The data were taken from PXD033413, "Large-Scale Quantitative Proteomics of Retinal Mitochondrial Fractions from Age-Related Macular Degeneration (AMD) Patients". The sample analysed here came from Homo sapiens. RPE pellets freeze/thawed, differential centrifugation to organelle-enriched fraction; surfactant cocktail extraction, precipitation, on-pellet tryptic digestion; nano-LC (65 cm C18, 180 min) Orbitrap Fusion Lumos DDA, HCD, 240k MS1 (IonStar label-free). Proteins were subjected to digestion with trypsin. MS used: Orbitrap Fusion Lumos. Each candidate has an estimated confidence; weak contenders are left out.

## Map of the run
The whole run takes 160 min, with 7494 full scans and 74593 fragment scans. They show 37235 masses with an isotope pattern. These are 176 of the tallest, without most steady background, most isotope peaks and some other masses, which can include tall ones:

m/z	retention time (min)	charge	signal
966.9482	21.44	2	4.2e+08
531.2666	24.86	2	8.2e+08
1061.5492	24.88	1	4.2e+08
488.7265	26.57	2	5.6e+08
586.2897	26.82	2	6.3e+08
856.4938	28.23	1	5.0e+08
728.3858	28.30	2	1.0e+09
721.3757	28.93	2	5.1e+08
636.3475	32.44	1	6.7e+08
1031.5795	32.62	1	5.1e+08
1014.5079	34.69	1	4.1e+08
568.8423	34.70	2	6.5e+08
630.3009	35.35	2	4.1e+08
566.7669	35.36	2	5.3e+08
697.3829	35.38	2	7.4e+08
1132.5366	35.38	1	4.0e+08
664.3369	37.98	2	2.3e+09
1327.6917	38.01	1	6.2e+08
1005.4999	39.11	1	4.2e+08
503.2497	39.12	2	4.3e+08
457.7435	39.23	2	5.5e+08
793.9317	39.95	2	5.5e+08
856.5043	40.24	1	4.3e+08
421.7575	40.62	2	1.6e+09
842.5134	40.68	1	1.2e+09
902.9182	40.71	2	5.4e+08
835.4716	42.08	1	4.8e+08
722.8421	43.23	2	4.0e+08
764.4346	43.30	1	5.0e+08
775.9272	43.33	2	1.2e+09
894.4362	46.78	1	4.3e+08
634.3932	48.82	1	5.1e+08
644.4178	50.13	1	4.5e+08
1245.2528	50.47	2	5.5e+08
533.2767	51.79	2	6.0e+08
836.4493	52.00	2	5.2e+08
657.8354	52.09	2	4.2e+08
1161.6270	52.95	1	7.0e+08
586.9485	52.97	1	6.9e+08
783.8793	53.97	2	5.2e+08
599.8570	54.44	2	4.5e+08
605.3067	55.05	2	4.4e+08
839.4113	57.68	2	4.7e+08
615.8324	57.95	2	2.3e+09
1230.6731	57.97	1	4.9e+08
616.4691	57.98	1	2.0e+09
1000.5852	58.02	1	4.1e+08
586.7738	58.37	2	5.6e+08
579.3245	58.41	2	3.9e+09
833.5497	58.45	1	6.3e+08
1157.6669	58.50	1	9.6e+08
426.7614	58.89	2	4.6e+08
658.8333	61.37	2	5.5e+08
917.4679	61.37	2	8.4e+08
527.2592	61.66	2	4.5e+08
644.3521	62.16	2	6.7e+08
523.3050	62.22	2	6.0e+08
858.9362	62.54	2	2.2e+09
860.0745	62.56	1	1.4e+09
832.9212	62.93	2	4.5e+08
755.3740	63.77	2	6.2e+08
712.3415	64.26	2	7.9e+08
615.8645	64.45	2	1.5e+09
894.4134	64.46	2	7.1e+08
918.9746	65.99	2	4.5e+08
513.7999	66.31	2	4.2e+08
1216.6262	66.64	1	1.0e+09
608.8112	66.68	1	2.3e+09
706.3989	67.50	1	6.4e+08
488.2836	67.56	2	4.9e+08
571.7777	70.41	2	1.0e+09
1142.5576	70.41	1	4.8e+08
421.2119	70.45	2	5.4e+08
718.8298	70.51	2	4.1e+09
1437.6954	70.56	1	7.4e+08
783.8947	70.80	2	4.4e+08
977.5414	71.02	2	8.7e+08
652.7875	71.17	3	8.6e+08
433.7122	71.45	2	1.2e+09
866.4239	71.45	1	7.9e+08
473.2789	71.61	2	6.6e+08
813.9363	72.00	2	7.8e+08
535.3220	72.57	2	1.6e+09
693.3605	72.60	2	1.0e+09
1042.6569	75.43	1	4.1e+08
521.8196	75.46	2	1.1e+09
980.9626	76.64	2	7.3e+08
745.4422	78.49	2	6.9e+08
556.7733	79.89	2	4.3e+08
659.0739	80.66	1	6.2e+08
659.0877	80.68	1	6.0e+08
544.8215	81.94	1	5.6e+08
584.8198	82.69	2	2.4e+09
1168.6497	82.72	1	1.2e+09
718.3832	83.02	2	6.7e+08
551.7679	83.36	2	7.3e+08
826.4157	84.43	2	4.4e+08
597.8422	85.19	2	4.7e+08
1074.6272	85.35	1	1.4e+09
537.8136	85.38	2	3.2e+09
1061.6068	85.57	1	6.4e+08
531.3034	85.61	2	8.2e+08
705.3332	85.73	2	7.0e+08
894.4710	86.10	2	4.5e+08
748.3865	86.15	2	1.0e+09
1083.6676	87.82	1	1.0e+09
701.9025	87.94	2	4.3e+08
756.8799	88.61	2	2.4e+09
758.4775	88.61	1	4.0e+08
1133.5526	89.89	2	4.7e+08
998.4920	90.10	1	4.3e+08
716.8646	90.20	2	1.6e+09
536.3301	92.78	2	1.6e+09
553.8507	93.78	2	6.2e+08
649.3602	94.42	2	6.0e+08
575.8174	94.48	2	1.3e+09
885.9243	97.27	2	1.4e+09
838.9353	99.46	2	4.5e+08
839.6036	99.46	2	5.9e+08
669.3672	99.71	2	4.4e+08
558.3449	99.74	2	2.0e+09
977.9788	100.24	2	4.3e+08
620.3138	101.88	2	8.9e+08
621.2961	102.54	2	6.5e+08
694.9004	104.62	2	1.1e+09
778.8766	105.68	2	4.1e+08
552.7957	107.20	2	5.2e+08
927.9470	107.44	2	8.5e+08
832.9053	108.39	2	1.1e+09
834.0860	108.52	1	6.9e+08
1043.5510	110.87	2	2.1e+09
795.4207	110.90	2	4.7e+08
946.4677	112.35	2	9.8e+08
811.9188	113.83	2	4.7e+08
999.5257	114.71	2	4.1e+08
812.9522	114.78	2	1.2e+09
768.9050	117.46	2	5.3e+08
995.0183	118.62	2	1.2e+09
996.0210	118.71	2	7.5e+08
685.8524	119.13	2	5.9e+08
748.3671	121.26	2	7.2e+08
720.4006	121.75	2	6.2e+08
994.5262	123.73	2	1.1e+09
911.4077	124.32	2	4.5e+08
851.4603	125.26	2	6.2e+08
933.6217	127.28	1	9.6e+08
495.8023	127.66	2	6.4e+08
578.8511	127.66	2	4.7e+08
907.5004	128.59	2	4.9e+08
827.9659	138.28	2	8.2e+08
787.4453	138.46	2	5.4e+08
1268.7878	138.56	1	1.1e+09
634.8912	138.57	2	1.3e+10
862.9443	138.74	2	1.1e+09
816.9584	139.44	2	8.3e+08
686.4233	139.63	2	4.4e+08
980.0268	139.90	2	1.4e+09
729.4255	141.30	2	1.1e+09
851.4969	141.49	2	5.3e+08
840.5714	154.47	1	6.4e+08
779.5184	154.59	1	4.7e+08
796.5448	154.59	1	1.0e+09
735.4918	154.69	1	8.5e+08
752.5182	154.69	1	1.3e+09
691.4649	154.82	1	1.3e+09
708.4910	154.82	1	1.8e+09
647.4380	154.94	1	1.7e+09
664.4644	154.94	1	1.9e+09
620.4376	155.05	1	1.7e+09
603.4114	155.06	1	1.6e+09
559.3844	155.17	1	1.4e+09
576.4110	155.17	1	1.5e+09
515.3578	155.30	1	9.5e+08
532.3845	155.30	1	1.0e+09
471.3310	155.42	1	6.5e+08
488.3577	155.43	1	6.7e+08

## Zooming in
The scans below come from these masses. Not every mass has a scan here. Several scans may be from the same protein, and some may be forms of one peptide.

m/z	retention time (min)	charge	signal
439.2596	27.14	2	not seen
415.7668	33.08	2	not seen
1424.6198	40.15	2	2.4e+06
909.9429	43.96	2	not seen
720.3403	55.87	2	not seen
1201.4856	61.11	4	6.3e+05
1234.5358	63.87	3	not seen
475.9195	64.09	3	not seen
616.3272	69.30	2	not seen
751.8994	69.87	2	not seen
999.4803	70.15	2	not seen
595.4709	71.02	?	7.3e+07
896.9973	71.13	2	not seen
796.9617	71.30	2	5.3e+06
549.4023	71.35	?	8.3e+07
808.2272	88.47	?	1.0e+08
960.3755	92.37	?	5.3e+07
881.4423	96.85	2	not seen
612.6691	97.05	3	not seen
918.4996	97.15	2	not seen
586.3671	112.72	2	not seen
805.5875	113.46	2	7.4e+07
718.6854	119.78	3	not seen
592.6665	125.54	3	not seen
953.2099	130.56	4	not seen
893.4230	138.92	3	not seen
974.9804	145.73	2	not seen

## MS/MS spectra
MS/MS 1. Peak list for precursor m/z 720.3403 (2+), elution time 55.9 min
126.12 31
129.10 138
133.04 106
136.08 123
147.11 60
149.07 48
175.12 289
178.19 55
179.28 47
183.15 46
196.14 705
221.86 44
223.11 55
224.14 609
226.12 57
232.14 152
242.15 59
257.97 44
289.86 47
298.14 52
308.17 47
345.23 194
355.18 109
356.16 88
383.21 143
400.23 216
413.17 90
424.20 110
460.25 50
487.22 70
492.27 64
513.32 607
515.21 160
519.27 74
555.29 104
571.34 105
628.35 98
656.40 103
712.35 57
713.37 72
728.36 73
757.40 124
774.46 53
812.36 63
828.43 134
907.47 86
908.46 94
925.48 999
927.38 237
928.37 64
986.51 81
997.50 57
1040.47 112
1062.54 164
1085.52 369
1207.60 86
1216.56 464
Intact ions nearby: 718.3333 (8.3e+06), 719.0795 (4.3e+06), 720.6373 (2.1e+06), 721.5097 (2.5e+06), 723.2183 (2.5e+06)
Peaks accounted for: -
ID: none found

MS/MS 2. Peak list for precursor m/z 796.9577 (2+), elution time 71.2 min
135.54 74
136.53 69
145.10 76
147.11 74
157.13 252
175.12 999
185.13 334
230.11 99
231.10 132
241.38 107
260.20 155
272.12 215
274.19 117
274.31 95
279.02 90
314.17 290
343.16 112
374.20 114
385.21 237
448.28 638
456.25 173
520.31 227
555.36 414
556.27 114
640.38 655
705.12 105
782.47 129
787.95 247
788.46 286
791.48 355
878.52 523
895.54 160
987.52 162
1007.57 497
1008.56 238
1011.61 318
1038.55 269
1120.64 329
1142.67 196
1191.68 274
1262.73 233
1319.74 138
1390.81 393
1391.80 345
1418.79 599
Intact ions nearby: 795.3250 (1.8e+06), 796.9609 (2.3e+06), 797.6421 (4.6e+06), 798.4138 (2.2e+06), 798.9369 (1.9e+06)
Peaks accounted for:
y1 +R	175.12
y2 +V	274.19
y5 +PAL	555.36
y8 +SPR	895.54
y8++	448.28
y12++	640.38
b2 +LA	185.13
b3 +E	314.17
b4 +A	385.21
b5 +A	456.25
b10	1038.55
b13 +PAL	1319.74
b14 +V	1418.79
y7-NH3	791.48
y8-NH3	878.52
y9-NH3	1007.57
y10-NH3	1120.64
y11-NH3	1191.68
y12-NH3	1262.73
a2	157.13
a14	1390.81
prec-H2O++	787.95
prec-NH3++	788.46
internal-AEA	272.12
internal-AEAA	343.16
ID: LAEAALESPRPALVR
Probability: 99%
Source protein: Na(+)/H(+) exchange regulatory cofactor NHE-RF1 (NHERF1, O14745)

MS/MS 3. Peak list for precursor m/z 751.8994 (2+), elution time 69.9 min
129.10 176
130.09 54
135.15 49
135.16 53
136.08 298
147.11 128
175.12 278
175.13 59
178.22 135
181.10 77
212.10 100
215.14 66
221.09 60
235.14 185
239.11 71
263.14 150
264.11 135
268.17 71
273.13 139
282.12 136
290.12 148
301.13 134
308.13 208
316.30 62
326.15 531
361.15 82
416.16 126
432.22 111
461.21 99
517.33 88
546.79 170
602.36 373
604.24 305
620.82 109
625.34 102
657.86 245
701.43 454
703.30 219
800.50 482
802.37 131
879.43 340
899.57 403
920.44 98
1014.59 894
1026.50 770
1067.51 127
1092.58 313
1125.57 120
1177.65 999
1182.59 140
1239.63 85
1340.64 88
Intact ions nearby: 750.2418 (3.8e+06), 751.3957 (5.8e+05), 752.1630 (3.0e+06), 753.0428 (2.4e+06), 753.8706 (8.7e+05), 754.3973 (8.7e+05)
Peaks accounted for:
y1 +R	175.12
y6	602.36
y7 +V	701.43
y8 +V	800.50
y9 +V	899.57
y10 +D	1014.59
y11 +Y	1177.65
y12++ +H	657.86
b3 +STH	326.15
b5 +YD	604.24
b6 +V	703.30
b7 +V	802.37
b3-H2O	308.13
b12-H2O	1239.63
internal-TH	239.11
internal-HY-CO	273.13
internal-HY	301.13
internal-HYD	416.16
Y immonium	136.08
ID: STHYDVVVGVLSAR
Probability: 99%
Source protein: UDP-GalNAc:beta-1,3-N-acetylgalactosaminyltransferase 2 (B3GALNT2, Q8NCR0)
Looks chimeric with: YGTGVFGQNEYLR (2+, m/z 752.36): y7 879.43, y8 1026.50, y9 1125.57, y10 1182.59

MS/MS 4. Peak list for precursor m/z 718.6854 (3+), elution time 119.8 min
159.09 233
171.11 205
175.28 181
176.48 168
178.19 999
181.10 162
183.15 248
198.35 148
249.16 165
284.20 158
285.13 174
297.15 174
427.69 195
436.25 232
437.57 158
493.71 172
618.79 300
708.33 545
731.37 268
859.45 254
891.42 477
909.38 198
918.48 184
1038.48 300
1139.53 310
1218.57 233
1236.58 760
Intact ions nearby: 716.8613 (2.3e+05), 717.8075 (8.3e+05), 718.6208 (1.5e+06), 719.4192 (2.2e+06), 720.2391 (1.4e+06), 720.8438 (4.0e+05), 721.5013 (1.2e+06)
Peaks accounted for:
y5	731.37
y6 +C[Carbamidomethyl]	891.42
y7 +F	1038.48
y8 +T	1139.53
y9 +P	1236.58
y9++	618.79
b8	708.33
b10 +PL	918.48
y9-H2O	1218.57
internal-PAQ	297.15
internal-PGAPL	436.25
W immonium	159.09
ID: EGPAQPGAPLPTFC[Carbamidomethyl]WEQIR
Probability: 90%
Source protein: Fatty acid desaturase 3 (FADS3, Q9Y5Q0)

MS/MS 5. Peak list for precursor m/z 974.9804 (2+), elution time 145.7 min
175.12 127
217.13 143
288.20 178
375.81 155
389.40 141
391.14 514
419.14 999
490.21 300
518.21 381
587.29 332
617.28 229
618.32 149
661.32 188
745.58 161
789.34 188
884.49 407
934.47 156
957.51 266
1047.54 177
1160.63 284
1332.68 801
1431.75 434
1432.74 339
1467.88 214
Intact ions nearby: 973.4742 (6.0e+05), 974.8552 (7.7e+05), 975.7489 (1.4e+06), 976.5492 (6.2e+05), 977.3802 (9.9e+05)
Peaks accounted for:
y1 +R	175.12
y5	587.29
y8 +ALL	884.49
y9 +Y	1047.54
y10 +L	1160.63
y12 +GD	1332.68
y13 +V	1431.75
b4	419.14
b5 +V	518.21
b6 +V	617.28
a4	391.14
a5	490.21
ID: C[Pyro-carbamidomethyl]AGFVVGDLYALLTHSSR
Probability: 35%
Source protein: Peroxisomal ATPase PEX6 (PEX6, Q13608), if the peptide is right

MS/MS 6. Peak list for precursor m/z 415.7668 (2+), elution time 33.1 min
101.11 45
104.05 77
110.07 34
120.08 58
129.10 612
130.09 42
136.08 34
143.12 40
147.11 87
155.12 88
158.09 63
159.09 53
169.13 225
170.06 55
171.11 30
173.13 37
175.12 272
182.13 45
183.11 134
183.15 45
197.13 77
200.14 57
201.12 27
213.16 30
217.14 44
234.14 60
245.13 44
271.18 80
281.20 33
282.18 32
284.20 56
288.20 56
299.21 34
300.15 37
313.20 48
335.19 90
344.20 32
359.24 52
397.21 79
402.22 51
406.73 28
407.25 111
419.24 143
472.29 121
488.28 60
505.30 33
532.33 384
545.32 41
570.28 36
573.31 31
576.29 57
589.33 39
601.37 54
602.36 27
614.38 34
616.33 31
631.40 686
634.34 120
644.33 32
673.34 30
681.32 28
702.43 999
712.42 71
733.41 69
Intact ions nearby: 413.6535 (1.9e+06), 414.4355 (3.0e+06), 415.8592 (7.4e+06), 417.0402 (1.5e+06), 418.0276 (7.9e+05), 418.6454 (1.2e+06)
Peaks accounted for:
y1 +R	175.12
y2 +I	288.20
y3 +M	419.24
y4 +L	532.33
y5 +V	631.40
y6 +A	702.43
b2 +KA	200.14
b3 +V	299.21
y1-NH3	158.09
y2-NH3	271.18
y3-NH3	402.22
b2-H2O	182.13
b2-NH3	183.11
b3-H2O	281.20
b3-NH3	282.18
a1	101.11
prec-NH3++	407.25
internal-AV-CO	143.12
internal-AV	171.11
internal-VL	213.16
internal-LM-CO	217.14
internal-LM	245.13
internal-AVL	284.20
internal-VLM	344.20
M immonium	104.05
ID: KAVLMIR
Probability: 99%
Source protein: Catenin alpha-1 (CTNNA1, P35221) (or a close relative)

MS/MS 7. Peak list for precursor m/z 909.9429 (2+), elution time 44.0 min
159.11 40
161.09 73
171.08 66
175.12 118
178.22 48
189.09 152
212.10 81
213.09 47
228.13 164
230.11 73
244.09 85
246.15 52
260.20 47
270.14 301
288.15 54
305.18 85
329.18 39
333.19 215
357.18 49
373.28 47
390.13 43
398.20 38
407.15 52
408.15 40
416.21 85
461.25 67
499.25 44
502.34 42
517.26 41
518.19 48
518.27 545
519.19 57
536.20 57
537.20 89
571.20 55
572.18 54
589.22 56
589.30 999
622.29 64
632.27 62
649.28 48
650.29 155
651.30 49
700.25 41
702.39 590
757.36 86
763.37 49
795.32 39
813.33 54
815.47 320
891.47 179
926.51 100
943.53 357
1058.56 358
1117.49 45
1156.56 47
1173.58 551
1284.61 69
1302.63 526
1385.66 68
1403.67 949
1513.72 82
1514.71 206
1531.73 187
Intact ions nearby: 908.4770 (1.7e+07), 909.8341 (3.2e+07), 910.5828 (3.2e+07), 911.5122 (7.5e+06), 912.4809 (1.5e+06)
Peaks accounted for:
y1 +R	175.12
y2 +A	246.15
y3 +S	333.19
y4 +Q	461.25
y5 +G	518.27
y6 +A	589.30
y7 +I	702.39
y8 +L	815.47
y9 +Q	943.53
y10 +D	1058.56
y11 +D	1173.58
y12 +E	1302.63
y13 +T	1403.67
y14 +Q	1531.73
b2 +TS	189.09
b3 +V	288.15
b4 +Q	416.21
b5 +T	517.26
b10	1117.49
y9-NH3	926.51
y11-NH3	1156.56
y13-H2O	1385.66
y14-H2O	1513.72
y14-NH3	1514.71
y14-H2O++	757.36
b2-H2O	171.08
b3-H2O	270.14
b4-H2O	398.20
b5-H2O	499.25
a2	161.09
internal-QT-H2O	212.10
internal-VQ	228.13
internal-QT	230.11
internal-DQ	244.09
internal-VQT	329.18
internal-DQL	357.18
ID: TSVQTEDDQLIAGQSAR
Probability: 99%
Source protein: Catenin alpha-1 (CTNNA1, P35221) (or a close relative)

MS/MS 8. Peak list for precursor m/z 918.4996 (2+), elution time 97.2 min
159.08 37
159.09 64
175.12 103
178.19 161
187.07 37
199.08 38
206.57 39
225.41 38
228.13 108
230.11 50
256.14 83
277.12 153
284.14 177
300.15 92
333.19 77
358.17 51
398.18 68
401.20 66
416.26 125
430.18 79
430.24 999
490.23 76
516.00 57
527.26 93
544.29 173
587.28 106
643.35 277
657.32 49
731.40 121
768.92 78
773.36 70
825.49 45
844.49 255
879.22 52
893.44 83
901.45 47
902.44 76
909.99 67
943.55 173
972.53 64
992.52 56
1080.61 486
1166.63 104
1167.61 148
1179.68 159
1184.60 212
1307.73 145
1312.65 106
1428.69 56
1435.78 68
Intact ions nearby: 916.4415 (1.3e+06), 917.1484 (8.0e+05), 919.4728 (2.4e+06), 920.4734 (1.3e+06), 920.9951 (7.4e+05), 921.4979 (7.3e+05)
Peaks accounted for:
y1 +R	175.12
y3 +QI	416.26
y6 +SLD	731.40
y7 +L	844.49
y8 +V	943.55
y9 +H	1080.61
y10 +V	1179.68
y11 +Q	1307.73
y12 +Q	1435.78
y13++ +T	768.92
b2 +DA	187.07
b3 +L	300.15
b4 +T	401.20
b6 +QQ	657.32
b8 +VH	893.44
b9 +V	992.52
a2	159.08
prec-NH3++	909.99
internal-TQQ	358.17
ID: DALTQQVHVLSLDQIR
Probability: 99%
Source protein: Protein sprouty homolog 2 (SPRY2, O43597)

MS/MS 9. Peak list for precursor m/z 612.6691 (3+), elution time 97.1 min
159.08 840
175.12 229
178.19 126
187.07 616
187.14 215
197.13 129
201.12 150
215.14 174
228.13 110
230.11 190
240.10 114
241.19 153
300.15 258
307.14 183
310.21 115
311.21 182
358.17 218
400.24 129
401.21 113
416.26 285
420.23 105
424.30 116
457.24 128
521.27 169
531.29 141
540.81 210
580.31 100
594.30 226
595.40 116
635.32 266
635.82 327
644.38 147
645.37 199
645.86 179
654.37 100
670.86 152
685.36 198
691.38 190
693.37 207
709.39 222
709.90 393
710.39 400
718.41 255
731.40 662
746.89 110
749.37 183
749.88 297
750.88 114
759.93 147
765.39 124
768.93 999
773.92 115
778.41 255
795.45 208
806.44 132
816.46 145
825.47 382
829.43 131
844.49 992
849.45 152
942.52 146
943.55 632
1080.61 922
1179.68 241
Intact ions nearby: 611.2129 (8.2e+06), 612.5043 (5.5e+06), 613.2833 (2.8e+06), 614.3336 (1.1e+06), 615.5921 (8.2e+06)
The same neutral mass as scan 8, in a different charge state and at about the same time. Shared peaks include that scan's y1, y3, y6, y7, y8, y9, y10 and y13++.
Peaks accounted for:
y1 +R	175.12
y3 +QI	416.26
y4 +D	531.29
y5 +L	644.38
y6 +S	731.40
y7 +L	844.49
y8 +V	943.55
y9 +H	1080.61
y9++	540.81
y10 +V	1179.68
y11++ +Q	654.37
y12++ +Q	718.41
y13++ +T	768.93
y14++ +L	825.47
b2 +DA	187.07
b3 +L	300.15
b4 +T	401.21
y11-H2O++	645.37
y11-NH3++	645.86
y12-H2O++	709.39
y12-NH3++	709.90
y13-H2O++	759.93
y14-H2O++	816.46
a2	159.08
internal-LT-CO	187.14
internal-LT-H2O	197.13
internal-LS	201.12
internal-LT	215.14
internal-QV	228.13
internal-TQ	230.11
internal-TQQ	358.17
internal-TQQV	457.24
y12-NH3++ isotope	710.39
ID: DALTQQVHVLSLDQIR
Probability: 99%
Source protein: Protein sprouty homolog 2 (SPRY2, O43597)
Looks chimeric with: KAYWQVHLDQVEVASGLTLC[Carbamidomethyl]K (4+, m/z 612.07): y2 307.14, y3 420.23, y4 521.27, y6 691.38, y7 778.41

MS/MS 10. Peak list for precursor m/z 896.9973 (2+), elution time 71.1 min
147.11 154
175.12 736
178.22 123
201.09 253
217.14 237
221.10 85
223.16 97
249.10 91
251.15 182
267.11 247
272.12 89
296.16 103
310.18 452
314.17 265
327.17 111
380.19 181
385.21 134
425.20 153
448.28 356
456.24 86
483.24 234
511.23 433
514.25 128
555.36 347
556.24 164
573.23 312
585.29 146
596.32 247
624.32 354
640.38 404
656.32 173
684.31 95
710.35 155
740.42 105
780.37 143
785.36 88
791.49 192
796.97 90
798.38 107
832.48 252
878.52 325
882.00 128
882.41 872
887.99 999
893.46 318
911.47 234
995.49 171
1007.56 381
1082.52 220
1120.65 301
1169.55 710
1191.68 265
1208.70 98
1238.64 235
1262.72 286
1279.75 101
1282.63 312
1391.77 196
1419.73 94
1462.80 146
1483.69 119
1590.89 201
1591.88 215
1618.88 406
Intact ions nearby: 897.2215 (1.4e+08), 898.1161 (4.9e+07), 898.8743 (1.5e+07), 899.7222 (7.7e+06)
Relative to scan 2, this peptide measures about 200.08 Da heavier. Shared peaks include that scan's y1, y5, y8++ and y12++. Moved by the same mass: scan 2's b2 to 385.21 (b4 here), b3 to 514.25 (b5 here), b4 to 585.29 (b6 here), b5 to 656.32 (b7 here), b10 to 1238.64 (b12 here).
Peaks accounted for:
y1 +R	175.12
y5	555.36
y8++ +SPR	448.28
y11 +ALE	1208.70
y12 +A	1279.75
y12++	640.38
y14++ +AE	740.42
y15++ +L	796.97
y16++ +A	832.48
b2 +EA	201.09
b3 +L	314.17
b4 +A	385.21
b5 +E	514.25
b6 +A	585.29
b7 +A	656.32
b12	1238.64
b16	1618.88
y7-NH3	791.49
y8-NH3	878.52
y9-NH3	1007.56
y10-NH3	1120.65
y11-NH3	1191.68
y12-NH3	1262.72
y13-NH3	1391.77
y14-NH3	1462.80
b3-H2O	296.16
a16	1590.89
prec-H2O++	887.99
internal-AEA	272.12
a16 isotope	1591.88
ID: EALAEAALESPRPALVR
Probability: 99%
Source protein: Na(+)/H(+) exchange regulatory cofactor NHE-RF1 (NHERF1, O14745)

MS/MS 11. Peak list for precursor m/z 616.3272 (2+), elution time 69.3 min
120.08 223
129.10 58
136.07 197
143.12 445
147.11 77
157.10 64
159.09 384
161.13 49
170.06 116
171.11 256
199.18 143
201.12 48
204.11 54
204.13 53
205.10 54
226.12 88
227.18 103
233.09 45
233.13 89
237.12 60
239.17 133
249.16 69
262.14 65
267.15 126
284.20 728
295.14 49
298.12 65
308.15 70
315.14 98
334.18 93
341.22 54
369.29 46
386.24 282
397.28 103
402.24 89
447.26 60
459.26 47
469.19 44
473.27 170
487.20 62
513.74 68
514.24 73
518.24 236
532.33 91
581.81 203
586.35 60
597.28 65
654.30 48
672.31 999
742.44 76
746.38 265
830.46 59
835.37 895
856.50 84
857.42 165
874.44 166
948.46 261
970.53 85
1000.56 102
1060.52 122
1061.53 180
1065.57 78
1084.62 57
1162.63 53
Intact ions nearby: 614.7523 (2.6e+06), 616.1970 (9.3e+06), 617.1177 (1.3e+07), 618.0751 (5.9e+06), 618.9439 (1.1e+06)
Peaks accounted for:
y1 +K	147.11
y2 +G	204.13
y5 +PGC[Carbamidomethyl]	518.24
y6++ +P	308.15
y7 +G	672.31
y8 +Y	835.37
y9 +L	948.46
y10 +L	1061.53
b2 +GI	171.11
b3 +L	284.20
b4 +L	397.28
y1-H2O	129.10
a2	143.12
a4	369.29
internal-IL-CO	199.18
internal-IL	227.18
internal-LYG	334.18
internal-LLYG	447.26
internal-PPGC[Carbamidomethyl]G	469.19
Y immonium	136.07
ID: GILLYGPPGC[Carbamidomethyl]GK
Probability: 99%
Source protein: Vesicle-fusing ATPase (NSF, P46459)

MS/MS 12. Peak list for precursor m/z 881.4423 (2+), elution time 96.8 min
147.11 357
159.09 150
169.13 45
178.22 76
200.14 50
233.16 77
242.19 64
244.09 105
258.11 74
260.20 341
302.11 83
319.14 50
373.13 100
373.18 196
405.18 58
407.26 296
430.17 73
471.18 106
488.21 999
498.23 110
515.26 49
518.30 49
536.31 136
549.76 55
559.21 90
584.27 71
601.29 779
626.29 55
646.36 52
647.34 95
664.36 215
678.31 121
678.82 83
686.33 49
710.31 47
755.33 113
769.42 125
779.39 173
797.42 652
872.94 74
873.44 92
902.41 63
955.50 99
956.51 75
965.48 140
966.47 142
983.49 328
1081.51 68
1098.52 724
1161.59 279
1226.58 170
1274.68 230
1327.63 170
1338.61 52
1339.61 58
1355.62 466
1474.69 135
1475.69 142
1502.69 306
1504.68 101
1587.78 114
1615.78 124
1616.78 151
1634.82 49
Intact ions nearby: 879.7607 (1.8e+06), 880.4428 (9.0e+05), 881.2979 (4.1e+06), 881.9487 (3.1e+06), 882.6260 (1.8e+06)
Peaks accounted for:
y1 +K	147.11
y2 +L	260.20
y3 +F	407.26
y4 +E	536.31
y5 +Q	664.36
y6 +D	779.39
y7 +W	965.48
y9 +PV	1161.59
y10 +I	1274.68
b3 +RTD	373.18
b4 +D	488.21
b5 +I	601.29
b7 +PV	797.42
b8 +W	983.49
b9 +D	1098.52
b9++	549.76
b10 +Q	1226.58
b11 +E	1355.62
b11++	678.31
b12 +F	1502.69
b13 +L	1615.78
y2-H2O	242.19
y4-H2O	518.30
y5-H2O	646.36
y5-NH3	647.34
y13-H2O	1587.78
b4-NH3	471.18
b5-NH3	584.27
b8-NH3	966.47
a7	769.42
a8	955.50
a11	1327.63
a12	1474.69
internal-DQ	244.09
internal-QE	258.11
internal-WD	302.11
internal-DQE	373.13
internal-QEF	405.18
internal-WDQ	430.17
internal-PVWD	498.23
internal-WDQE	559.21
internal-PVWDQ	626.29
internal-PVWDQE	755.33
W immonium	159.09
a12 isotope	1475.69
b13 isotope	1616.78
ID: RTDDIPVWDQEFLK
Probability: 99%
Source protein: S-phase kinase-associated protein 1 (SKP1, P63208)

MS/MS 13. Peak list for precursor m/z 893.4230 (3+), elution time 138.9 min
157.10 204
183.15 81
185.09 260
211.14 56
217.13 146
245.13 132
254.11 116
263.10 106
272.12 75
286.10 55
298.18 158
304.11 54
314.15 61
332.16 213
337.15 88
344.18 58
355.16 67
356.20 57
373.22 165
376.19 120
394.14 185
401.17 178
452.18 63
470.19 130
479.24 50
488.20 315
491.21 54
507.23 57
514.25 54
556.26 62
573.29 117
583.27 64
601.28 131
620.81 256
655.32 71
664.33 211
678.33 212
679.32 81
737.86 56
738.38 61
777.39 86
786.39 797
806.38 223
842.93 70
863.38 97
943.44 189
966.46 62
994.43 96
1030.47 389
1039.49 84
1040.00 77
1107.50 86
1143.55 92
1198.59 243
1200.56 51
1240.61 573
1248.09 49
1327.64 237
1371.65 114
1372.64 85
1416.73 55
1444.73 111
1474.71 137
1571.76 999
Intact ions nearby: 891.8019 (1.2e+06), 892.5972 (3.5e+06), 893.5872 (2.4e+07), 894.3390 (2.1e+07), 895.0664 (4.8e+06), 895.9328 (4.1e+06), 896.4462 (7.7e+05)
Peaks accounted for:
y3 +PTR	373.22
y6 +SSM	678.33
y7 +Q	806.38
y8 +H	943.44
y9 +S	1030.47
y10 +I	1143.55
y11 +P	1240.61
y11++	620.81
y12 +S	1327.64
y12++	664.33
y13 +F	1474.71
y13++	737.86
y14 +P	1571.76
y14++	786.39
y15++ +I	842.93
y18++ +FDM	1039.49
b2 +SP	185.09
b3 +S	272.12
b5 +TD	488.20
b6 +I	601.28
b8 +FD	863.38
b9 +M	994.43
b10 +I	1107.50
y3-NH3	356.20
y9-NH3++	507.23
y12-H2O++	655.32
y14-H2O++	777.39
b3-H2O	254.11
b4-H2O	355.16
b5-H2O	470.19
b6-H2O	583.27
a2	157.10
a6	573.29
internal-IP-CO	183.15
internal-IP	211.14
internal-PF-CO	217.13
internal-PF	245.13
internal-FD	263.10
internal-STD-H2O	286.10
internal-SPI	298.18
internal-STD	304.11
internal-PFS-H2O	314.15
internal-PFS	332.16
internal-DIF	376.19
internal-FDM	394.14
internal-PSTD	401.17
internal-DIFD	491.21
internal-PSTDI	514.25
ID: SPSTDIFDMIPFSPISHQSSMPTR
Probability: 99%
Source protein: PTB domain-containing engulfment adapter protein 1 (GULP1, Q9UBP9)

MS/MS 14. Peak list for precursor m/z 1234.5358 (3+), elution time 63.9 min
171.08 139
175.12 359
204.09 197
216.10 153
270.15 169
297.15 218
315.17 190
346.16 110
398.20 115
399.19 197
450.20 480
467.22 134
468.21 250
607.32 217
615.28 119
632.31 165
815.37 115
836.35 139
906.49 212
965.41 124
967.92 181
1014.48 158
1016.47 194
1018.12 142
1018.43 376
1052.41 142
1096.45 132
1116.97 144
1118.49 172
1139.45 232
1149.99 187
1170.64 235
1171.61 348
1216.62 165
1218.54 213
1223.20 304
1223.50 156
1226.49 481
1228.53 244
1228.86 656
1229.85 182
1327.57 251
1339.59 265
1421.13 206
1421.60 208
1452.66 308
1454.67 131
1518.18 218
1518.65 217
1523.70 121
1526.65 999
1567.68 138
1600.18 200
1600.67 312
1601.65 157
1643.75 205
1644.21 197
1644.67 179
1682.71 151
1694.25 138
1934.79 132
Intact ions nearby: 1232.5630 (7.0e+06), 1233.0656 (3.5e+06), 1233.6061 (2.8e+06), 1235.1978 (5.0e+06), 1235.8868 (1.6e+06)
Peaks accounted for:
y1 +R	175.12
y6	836.35
y7 +E	965.41
y8 +S	1052.41
y9 +S	1139.45
y10 +S	1226.49
y11 +L	1339.59
y12 +L	1452.66
y13 +D	1567.68
y14 +D	1682.71
y16 +HD	1934.79
y16++	967.92
y19++ +HQV	1149.99
y20++ +H	1218.54
y22++ +AF	1327.57
y26++	1526.65
y27++ +F	1600.18
y29++ +TS	1694.25
b2 +QS	216.10
b3 +V	315.17
b3-H2O	297.15
b4-H2O	398.20
b4-NH3	399.19
b6-H2O	632.31
b20-NH3++	1116.97
prec-H2O+++	1228.53
prec-NH3+++	1228.86
ID: QSVTSFPDADAFHHQVHDDDLLSSSEEEC[Carbamidomethyl]KDR
Probability: 99%
Source protein: Emerin (EMD, P50402)

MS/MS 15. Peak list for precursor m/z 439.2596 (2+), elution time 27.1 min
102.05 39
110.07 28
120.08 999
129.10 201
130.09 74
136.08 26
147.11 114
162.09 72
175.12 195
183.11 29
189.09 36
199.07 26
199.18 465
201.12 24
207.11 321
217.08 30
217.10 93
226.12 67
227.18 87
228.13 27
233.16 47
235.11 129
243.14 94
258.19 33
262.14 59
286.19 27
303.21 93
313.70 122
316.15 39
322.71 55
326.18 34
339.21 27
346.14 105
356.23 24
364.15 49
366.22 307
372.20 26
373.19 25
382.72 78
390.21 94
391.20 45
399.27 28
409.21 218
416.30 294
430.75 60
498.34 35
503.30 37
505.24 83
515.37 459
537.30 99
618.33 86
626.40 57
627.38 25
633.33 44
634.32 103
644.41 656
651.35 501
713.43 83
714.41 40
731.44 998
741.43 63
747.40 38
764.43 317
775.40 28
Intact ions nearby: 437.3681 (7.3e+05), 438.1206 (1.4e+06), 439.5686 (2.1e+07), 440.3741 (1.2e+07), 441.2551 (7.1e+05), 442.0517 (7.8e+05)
Peaks accounted for:
y1 +K	147.11
y2 +D	262.14
y3 +F	409.21
y4 +K	537.30
y5 +N	651.35
y5++	326.18
y6 +L	764.43
y6++	382.72
b2 +LL	227.18
y1-H2O	129.10
y1-NH3	130.09
y3-H2O	391.20
y5-H2O	633.33
y5-NH3	634.32
y6-NH3	747.40
a2	199.18
prec-NH3++	430.75
internal-LNK	356.23
internal-NKF	390.21
internal-LNKF	503.30
internal-NKFD	505.24
F immonium	120.08
ID: LLNKFDK
Probability: 99%
Source protein: Aspartyl/asparaginyl beta-hydroxylase (ASPH, Q12797)
Looks chimeric with: FSEVLKR (2+, m/z 439.76): y1 175.12, b2 235.11, y2 303.21, b3 364.15, y3 416.30, y4 515.37, y5 644.41, y6 731.44

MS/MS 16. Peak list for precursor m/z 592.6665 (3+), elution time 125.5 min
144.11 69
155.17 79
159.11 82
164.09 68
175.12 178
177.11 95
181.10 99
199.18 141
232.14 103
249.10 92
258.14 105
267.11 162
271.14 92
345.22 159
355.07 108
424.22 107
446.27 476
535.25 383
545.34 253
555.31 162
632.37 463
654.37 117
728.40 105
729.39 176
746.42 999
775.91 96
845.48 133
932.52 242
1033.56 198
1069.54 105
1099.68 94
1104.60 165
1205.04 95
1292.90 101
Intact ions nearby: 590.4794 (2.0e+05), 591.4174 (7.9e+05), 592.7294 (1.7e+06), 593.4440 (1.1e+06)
Peaks accounted for:
y1 +R	175.12
y3 +GI	345.22
y4 +T	446.27
y5 +V	545.34
y6 +S	632.37
y7 +N	746.42
y8 +V	845.48
y9 +S	932.52
y10 +T	1033.56
y11 +A	1104.60
b3 +SGL	258.14
y7-H2O	728.40
y7-NH3	729.39
b6-H2O	555.31
ID: SGLTTLVATSVNSVTGIR
Probability: 99%
Source protein: Podoplanin (PDPN, Q86YL7)

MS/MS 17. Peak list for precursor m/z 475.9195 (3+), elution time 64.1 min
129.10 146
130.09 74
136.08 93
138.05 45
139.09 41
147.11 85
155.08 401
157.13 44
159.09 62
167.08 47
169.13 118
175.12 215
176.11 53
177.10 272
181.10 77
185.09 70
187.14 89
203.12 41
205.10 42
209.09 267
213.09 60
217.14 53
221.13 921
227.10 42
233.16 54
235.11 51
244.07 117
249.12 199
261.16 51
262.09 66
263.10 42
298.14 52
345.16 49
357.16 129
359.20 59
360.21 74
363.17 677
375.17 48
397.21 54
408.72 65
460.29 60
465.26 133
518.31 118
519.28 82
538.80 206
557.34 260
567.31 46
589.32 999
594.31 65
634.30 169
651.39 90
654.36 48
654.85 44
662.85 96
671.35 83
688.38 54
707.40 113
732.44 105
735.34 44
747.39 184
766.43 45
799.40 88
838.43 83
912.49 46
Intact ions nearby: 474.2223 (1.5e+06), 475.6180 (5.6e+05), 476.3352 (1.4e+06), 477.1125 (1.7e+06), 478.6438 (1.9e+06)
Peaks accounted for:
y1 +R	175.12
y5	688.38
y6++ +Q	408.72
y7++ +L	465.26
y8++ +F	538.80
y9++ +T	589.32
y10++ +F	662.85
b2 +TF	249.12
y5-NH3	671.35
y6-NH3	799.40
y7-NH3	912.49
a2	221.13
ID: TFTFLQEEVRR
Probability: 99%
Source protein: V-type proton ATPase 116 kDa subunit a 3 (TCIRG1, Q13488)

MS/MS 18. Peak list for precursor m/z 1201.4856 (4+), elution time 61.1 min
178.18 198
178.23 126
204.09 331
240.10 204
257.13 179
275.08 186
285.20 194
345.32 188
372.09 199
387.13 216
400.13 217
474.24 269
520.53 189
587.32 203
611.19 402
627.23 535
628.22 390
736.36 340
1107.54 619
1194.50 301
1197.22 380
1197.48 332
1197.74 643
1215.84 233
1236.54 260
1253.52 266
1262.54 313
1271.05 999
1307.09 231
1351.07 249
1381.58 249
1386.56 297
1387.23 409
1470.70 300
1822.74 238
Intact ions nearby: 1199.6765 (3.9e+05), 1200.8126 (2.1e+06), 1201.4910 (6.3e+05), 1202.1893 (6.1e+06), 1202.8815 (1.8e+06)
Peaks accounted for: -
ID: no peptide assigned

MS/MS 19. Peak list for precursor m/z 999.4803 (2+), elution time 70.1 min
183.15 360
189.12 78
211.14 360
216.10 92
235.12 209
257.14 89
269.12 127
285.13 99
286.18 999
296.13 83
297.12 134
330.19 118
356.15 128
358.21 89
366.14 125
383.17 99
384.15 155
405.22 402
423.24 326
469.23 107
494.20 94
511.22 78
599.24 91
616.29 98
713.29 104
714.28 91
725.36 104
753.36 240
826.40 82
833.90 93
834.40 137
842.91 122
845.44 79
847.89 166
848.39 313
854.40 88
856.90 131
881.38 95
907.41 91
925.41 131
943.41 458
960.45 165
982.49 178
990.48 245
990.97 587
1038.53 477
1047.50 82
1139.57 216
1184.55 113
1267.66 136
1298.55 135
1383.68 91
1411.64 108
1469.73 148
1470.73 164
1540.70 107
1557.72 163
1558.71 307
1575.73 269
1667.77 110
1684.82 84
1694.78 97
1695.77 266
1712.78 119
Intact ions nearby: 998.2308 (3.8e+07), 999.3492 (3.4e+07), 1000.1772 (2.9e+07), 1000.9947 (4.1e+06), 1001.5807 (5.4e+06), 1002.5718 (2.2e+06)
Peaks accounted for:
y2 +LG	189.12
y3 +P	286.18
y4 +H	423.24
y9	1038.53
y10 +T	1139.57
y11 +K	1267.66
y13 +SD	1469.73
y15 +SQ	1684.82
y15++	842.91
b10	960.45
b15	1575.73
b16 +H	1712.78
b16++	856.90
y4-H2O	405.22
y15-H2O++	833.90
y15-NH3++	834.40
b4-H2O	296.13
b4-NH3	297.12
b5-H2O	383.17
b5-NH3	384.15
b6-H2O	511.22
b7-NH3	599.24
b8-H2O	713.29
b8-NH3	714.28
b10-NH3	943.41
b13-NH3	1298.55
b14-NH3	1411.64
b15-H2O	1557.72
b15-NH3	1558.71
b16-H2O	1694.78
b16-NH3	1695.77
b16-H2O++	847.89
b16-NH3++	848.39
prec-H2O++	990.48
prec-NH3++	990.97
internal-PL-CO	183.15
internal-PL	211.14
internal-SQ	216.10
internal-HP	235.12
internal-FH-CO	257.14
internal-FH	285.13
internal-PEE	356.15
internal-PEEL	469.23
internal-PEELFH	753.36
y13 isotope	1470.73
ID: QGGASQSDKTPEELFHPLG
Probability: 90%
Source protein: Solute carrier family 2, facilitated glucose transporter member 1 (SLC2A1, P11166)

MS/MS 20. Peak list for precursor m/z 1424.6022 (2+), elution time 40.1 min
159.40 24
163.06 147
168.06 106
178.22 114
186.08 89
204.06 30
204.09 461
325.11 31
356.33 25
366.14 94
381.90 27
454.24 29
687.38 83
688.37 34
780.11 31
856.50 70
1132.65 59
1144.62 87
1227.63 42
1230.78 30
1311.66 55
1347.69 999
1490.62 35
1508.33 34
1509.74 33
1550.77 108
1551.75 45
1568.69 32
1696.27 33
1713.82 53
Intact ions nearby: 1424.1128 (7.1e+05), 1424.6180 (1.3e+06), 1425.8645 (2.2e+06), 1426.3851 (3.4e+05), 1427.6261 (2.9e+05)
Peaks accounted for: -
ID: not identified

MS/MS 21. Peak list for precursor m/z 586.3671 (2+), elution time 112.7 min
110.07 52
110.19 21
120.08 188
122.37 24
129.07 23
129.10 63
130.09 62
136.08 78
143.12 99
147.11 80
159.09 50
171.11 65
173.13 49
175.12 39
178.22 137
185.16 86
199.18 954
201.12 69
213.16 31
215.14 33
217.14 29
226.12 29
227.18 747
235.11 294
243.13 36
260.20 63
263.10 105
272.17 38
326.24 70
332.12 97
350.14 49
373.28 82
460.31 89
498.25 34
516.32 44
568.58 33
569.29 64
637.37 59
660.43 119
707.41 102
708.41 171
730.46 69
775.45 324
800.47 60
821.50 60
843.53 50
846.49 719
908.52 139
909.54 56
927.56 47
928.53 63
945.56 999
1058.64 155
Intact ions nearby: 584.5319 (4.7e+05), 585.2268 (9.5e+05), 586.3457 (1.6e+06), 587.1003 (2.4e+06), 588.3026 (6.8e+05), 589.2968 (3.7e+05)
Peaks accounted for:
y1 +K	147.11
y2 +L	260.20
y3 +L	373.28
y4 +S	460.31
y6 +SL	660.43
y7 +D	775.45
y8 +A	846.49
y9 +V	945.56
y10 +L	1058.64
b2 +IL	227.18
b3 +V	326.24
y1-H2O	129.10
y1-NH3	130.09
y9-NH3	928.53
a2	199.18
internal-VA-CO	143.12
internal-VA	171.11
internal-SL-CO	173.13
internal-LV-CO	185.16
internal-SL	201.12
internal-LV	213.16
ID: ILVADSLSLLK
Probability: 99%
Source protein: Vacuolar protein sorting-associated protein 41 homolog (VPS41, P49754)

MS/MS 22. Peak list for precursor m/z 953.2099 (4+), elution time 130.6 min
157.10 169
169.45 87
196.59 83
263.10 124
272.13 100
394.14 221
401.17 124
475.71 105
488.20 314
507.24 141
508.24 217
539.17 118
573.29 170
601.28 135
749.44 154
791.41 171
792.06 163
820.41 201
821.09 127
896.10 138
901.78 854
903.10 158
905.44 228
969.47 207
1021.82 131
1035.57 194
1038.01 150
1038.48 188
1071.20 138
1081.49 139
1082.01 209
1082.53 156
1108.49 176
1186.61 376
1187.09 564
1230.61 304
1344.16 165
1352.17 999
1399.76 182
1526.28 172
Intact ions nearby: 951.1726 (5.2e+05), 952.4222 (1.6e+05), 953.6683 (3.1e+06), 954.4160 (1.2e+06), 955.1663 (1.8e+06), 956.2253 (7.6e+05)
Against scan 13, this peptide measures about 1131.56 Da heavier. The peaks in common include that scan's b3, b5 and b6. Shifted by that mass, divided by the ion's charge: that scan's y11++ to 1186.61 (y22++ here), y14++ to 1352.17 (y25++ here).
Peaks accounted for:
y7	749.44
y10 +GTQ	1035.57
y17++	905.44
y18++ +Q	969.47
y19++ +H	1038.01
y22++ +PIS	1186.61
y22+++	791.41
y23+++ +S	820.41
y25++ +PF	1352.17
y25+++	901.78
b3 +SPS	272.13
b5 +TD	488.20
b6 +I	601.28
a2	157.10
a6	573.29
internal-FD	263.10
internal-FDM	394.14
internal-PSTD	401.17
ID: SPSTDIFDMIPFSPISHQSSMPTRN[Deamidated]GTQPPPVPSR
Probability: 85%
Source protein: PTB domain-containing engulfment adapter protein 1 (GULP1, Q9UBP9)

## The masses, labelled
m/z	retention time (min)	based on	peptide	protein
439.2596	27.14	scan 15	LLNKFDK	ASPH
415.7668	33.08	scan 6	KAVLMIR	CTNNA1 (or a close relative)
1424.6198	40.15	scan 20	no label	-
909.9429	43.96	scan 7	TSVQTEDDQLIAGQSAR	CTNNA1 (or a close relative)
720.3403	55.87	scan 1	no label	-
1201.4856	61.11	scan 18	no label	-
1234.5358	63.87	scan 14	QSVTSFPDADAFHHQVHDDDLLSSSEEEC[Carbamidomethyl]KDR	EMD
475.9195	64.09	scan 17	TFTFLQEEVRR	TCIRG1
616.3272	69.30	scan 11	GILLYGPPGC[Carbamidomethyl]GK	NSF
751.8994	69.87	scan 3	STHYDVVVGVLSAR	B3GALNT2
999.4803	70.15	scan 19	QGGASQSDKTPEELFHPLG	SLC2A1
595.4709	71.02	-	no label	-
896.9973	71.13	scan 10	EALAEAALESPRPALVR	NHERF1
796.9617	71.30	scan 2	LAEAALESPRPALVR	NHERF1
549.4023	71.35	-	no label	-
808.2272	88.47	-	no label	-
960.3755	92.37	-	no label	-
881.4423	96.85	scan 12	RTDDIPVWDQEFLK	SKP1
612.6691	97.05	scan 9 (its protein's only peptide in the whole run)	DALTQQVHVLSLDQIR	SPRY2 (rests on one peptide)
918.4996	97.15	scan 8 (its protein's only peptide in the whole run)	DALTQQVHVLSLDQIR	SPRY2 (rests on one peptide)
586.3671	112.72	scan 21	ILVADSLSLLK	VPS41
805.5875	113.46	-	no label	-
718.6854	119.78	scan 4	EGPAQPGAPLPTFC[Carbamidomethyl]WEQIR	FADS3
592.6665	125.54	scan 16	SGLTTLVATSVNSVTGIR	PDPN
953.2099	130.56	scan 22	SPSTDIFDMIPFSPISHQSSMPTRN[Deamidated]GTQPPPVPSR	GULP1
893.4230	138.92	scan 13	SPSTDIFDMIPFSPISHQSSMPTR	GULP1
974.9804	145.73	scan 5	C[Pyro-carbamidomethyl]AGFVVGDLYALLTHSSR (only a guess)	PEX6, if the peptide is right

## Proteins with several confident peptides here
- Scans 2 and 10: 2 peptides of Na(+)/H(+) exchange regulatory cofactor NHE-RF1 (NHERF1, O14745). These scans cover residues 271-287 of its 358 residues.
- Scans 6 and 7: 2 peptides of Catenin alpha-1 (CTNNA1, P35221). These scans cover residues 627-633 and 654-670 of its 906 residues. Each could also come from a close relative.
- Scans 13 and 22: 2 peptides of PTB domain-containing engulfment adapter protein 1 (GULP1, Q9UBP9). These scans cover residues 211-245 of its 304 residues.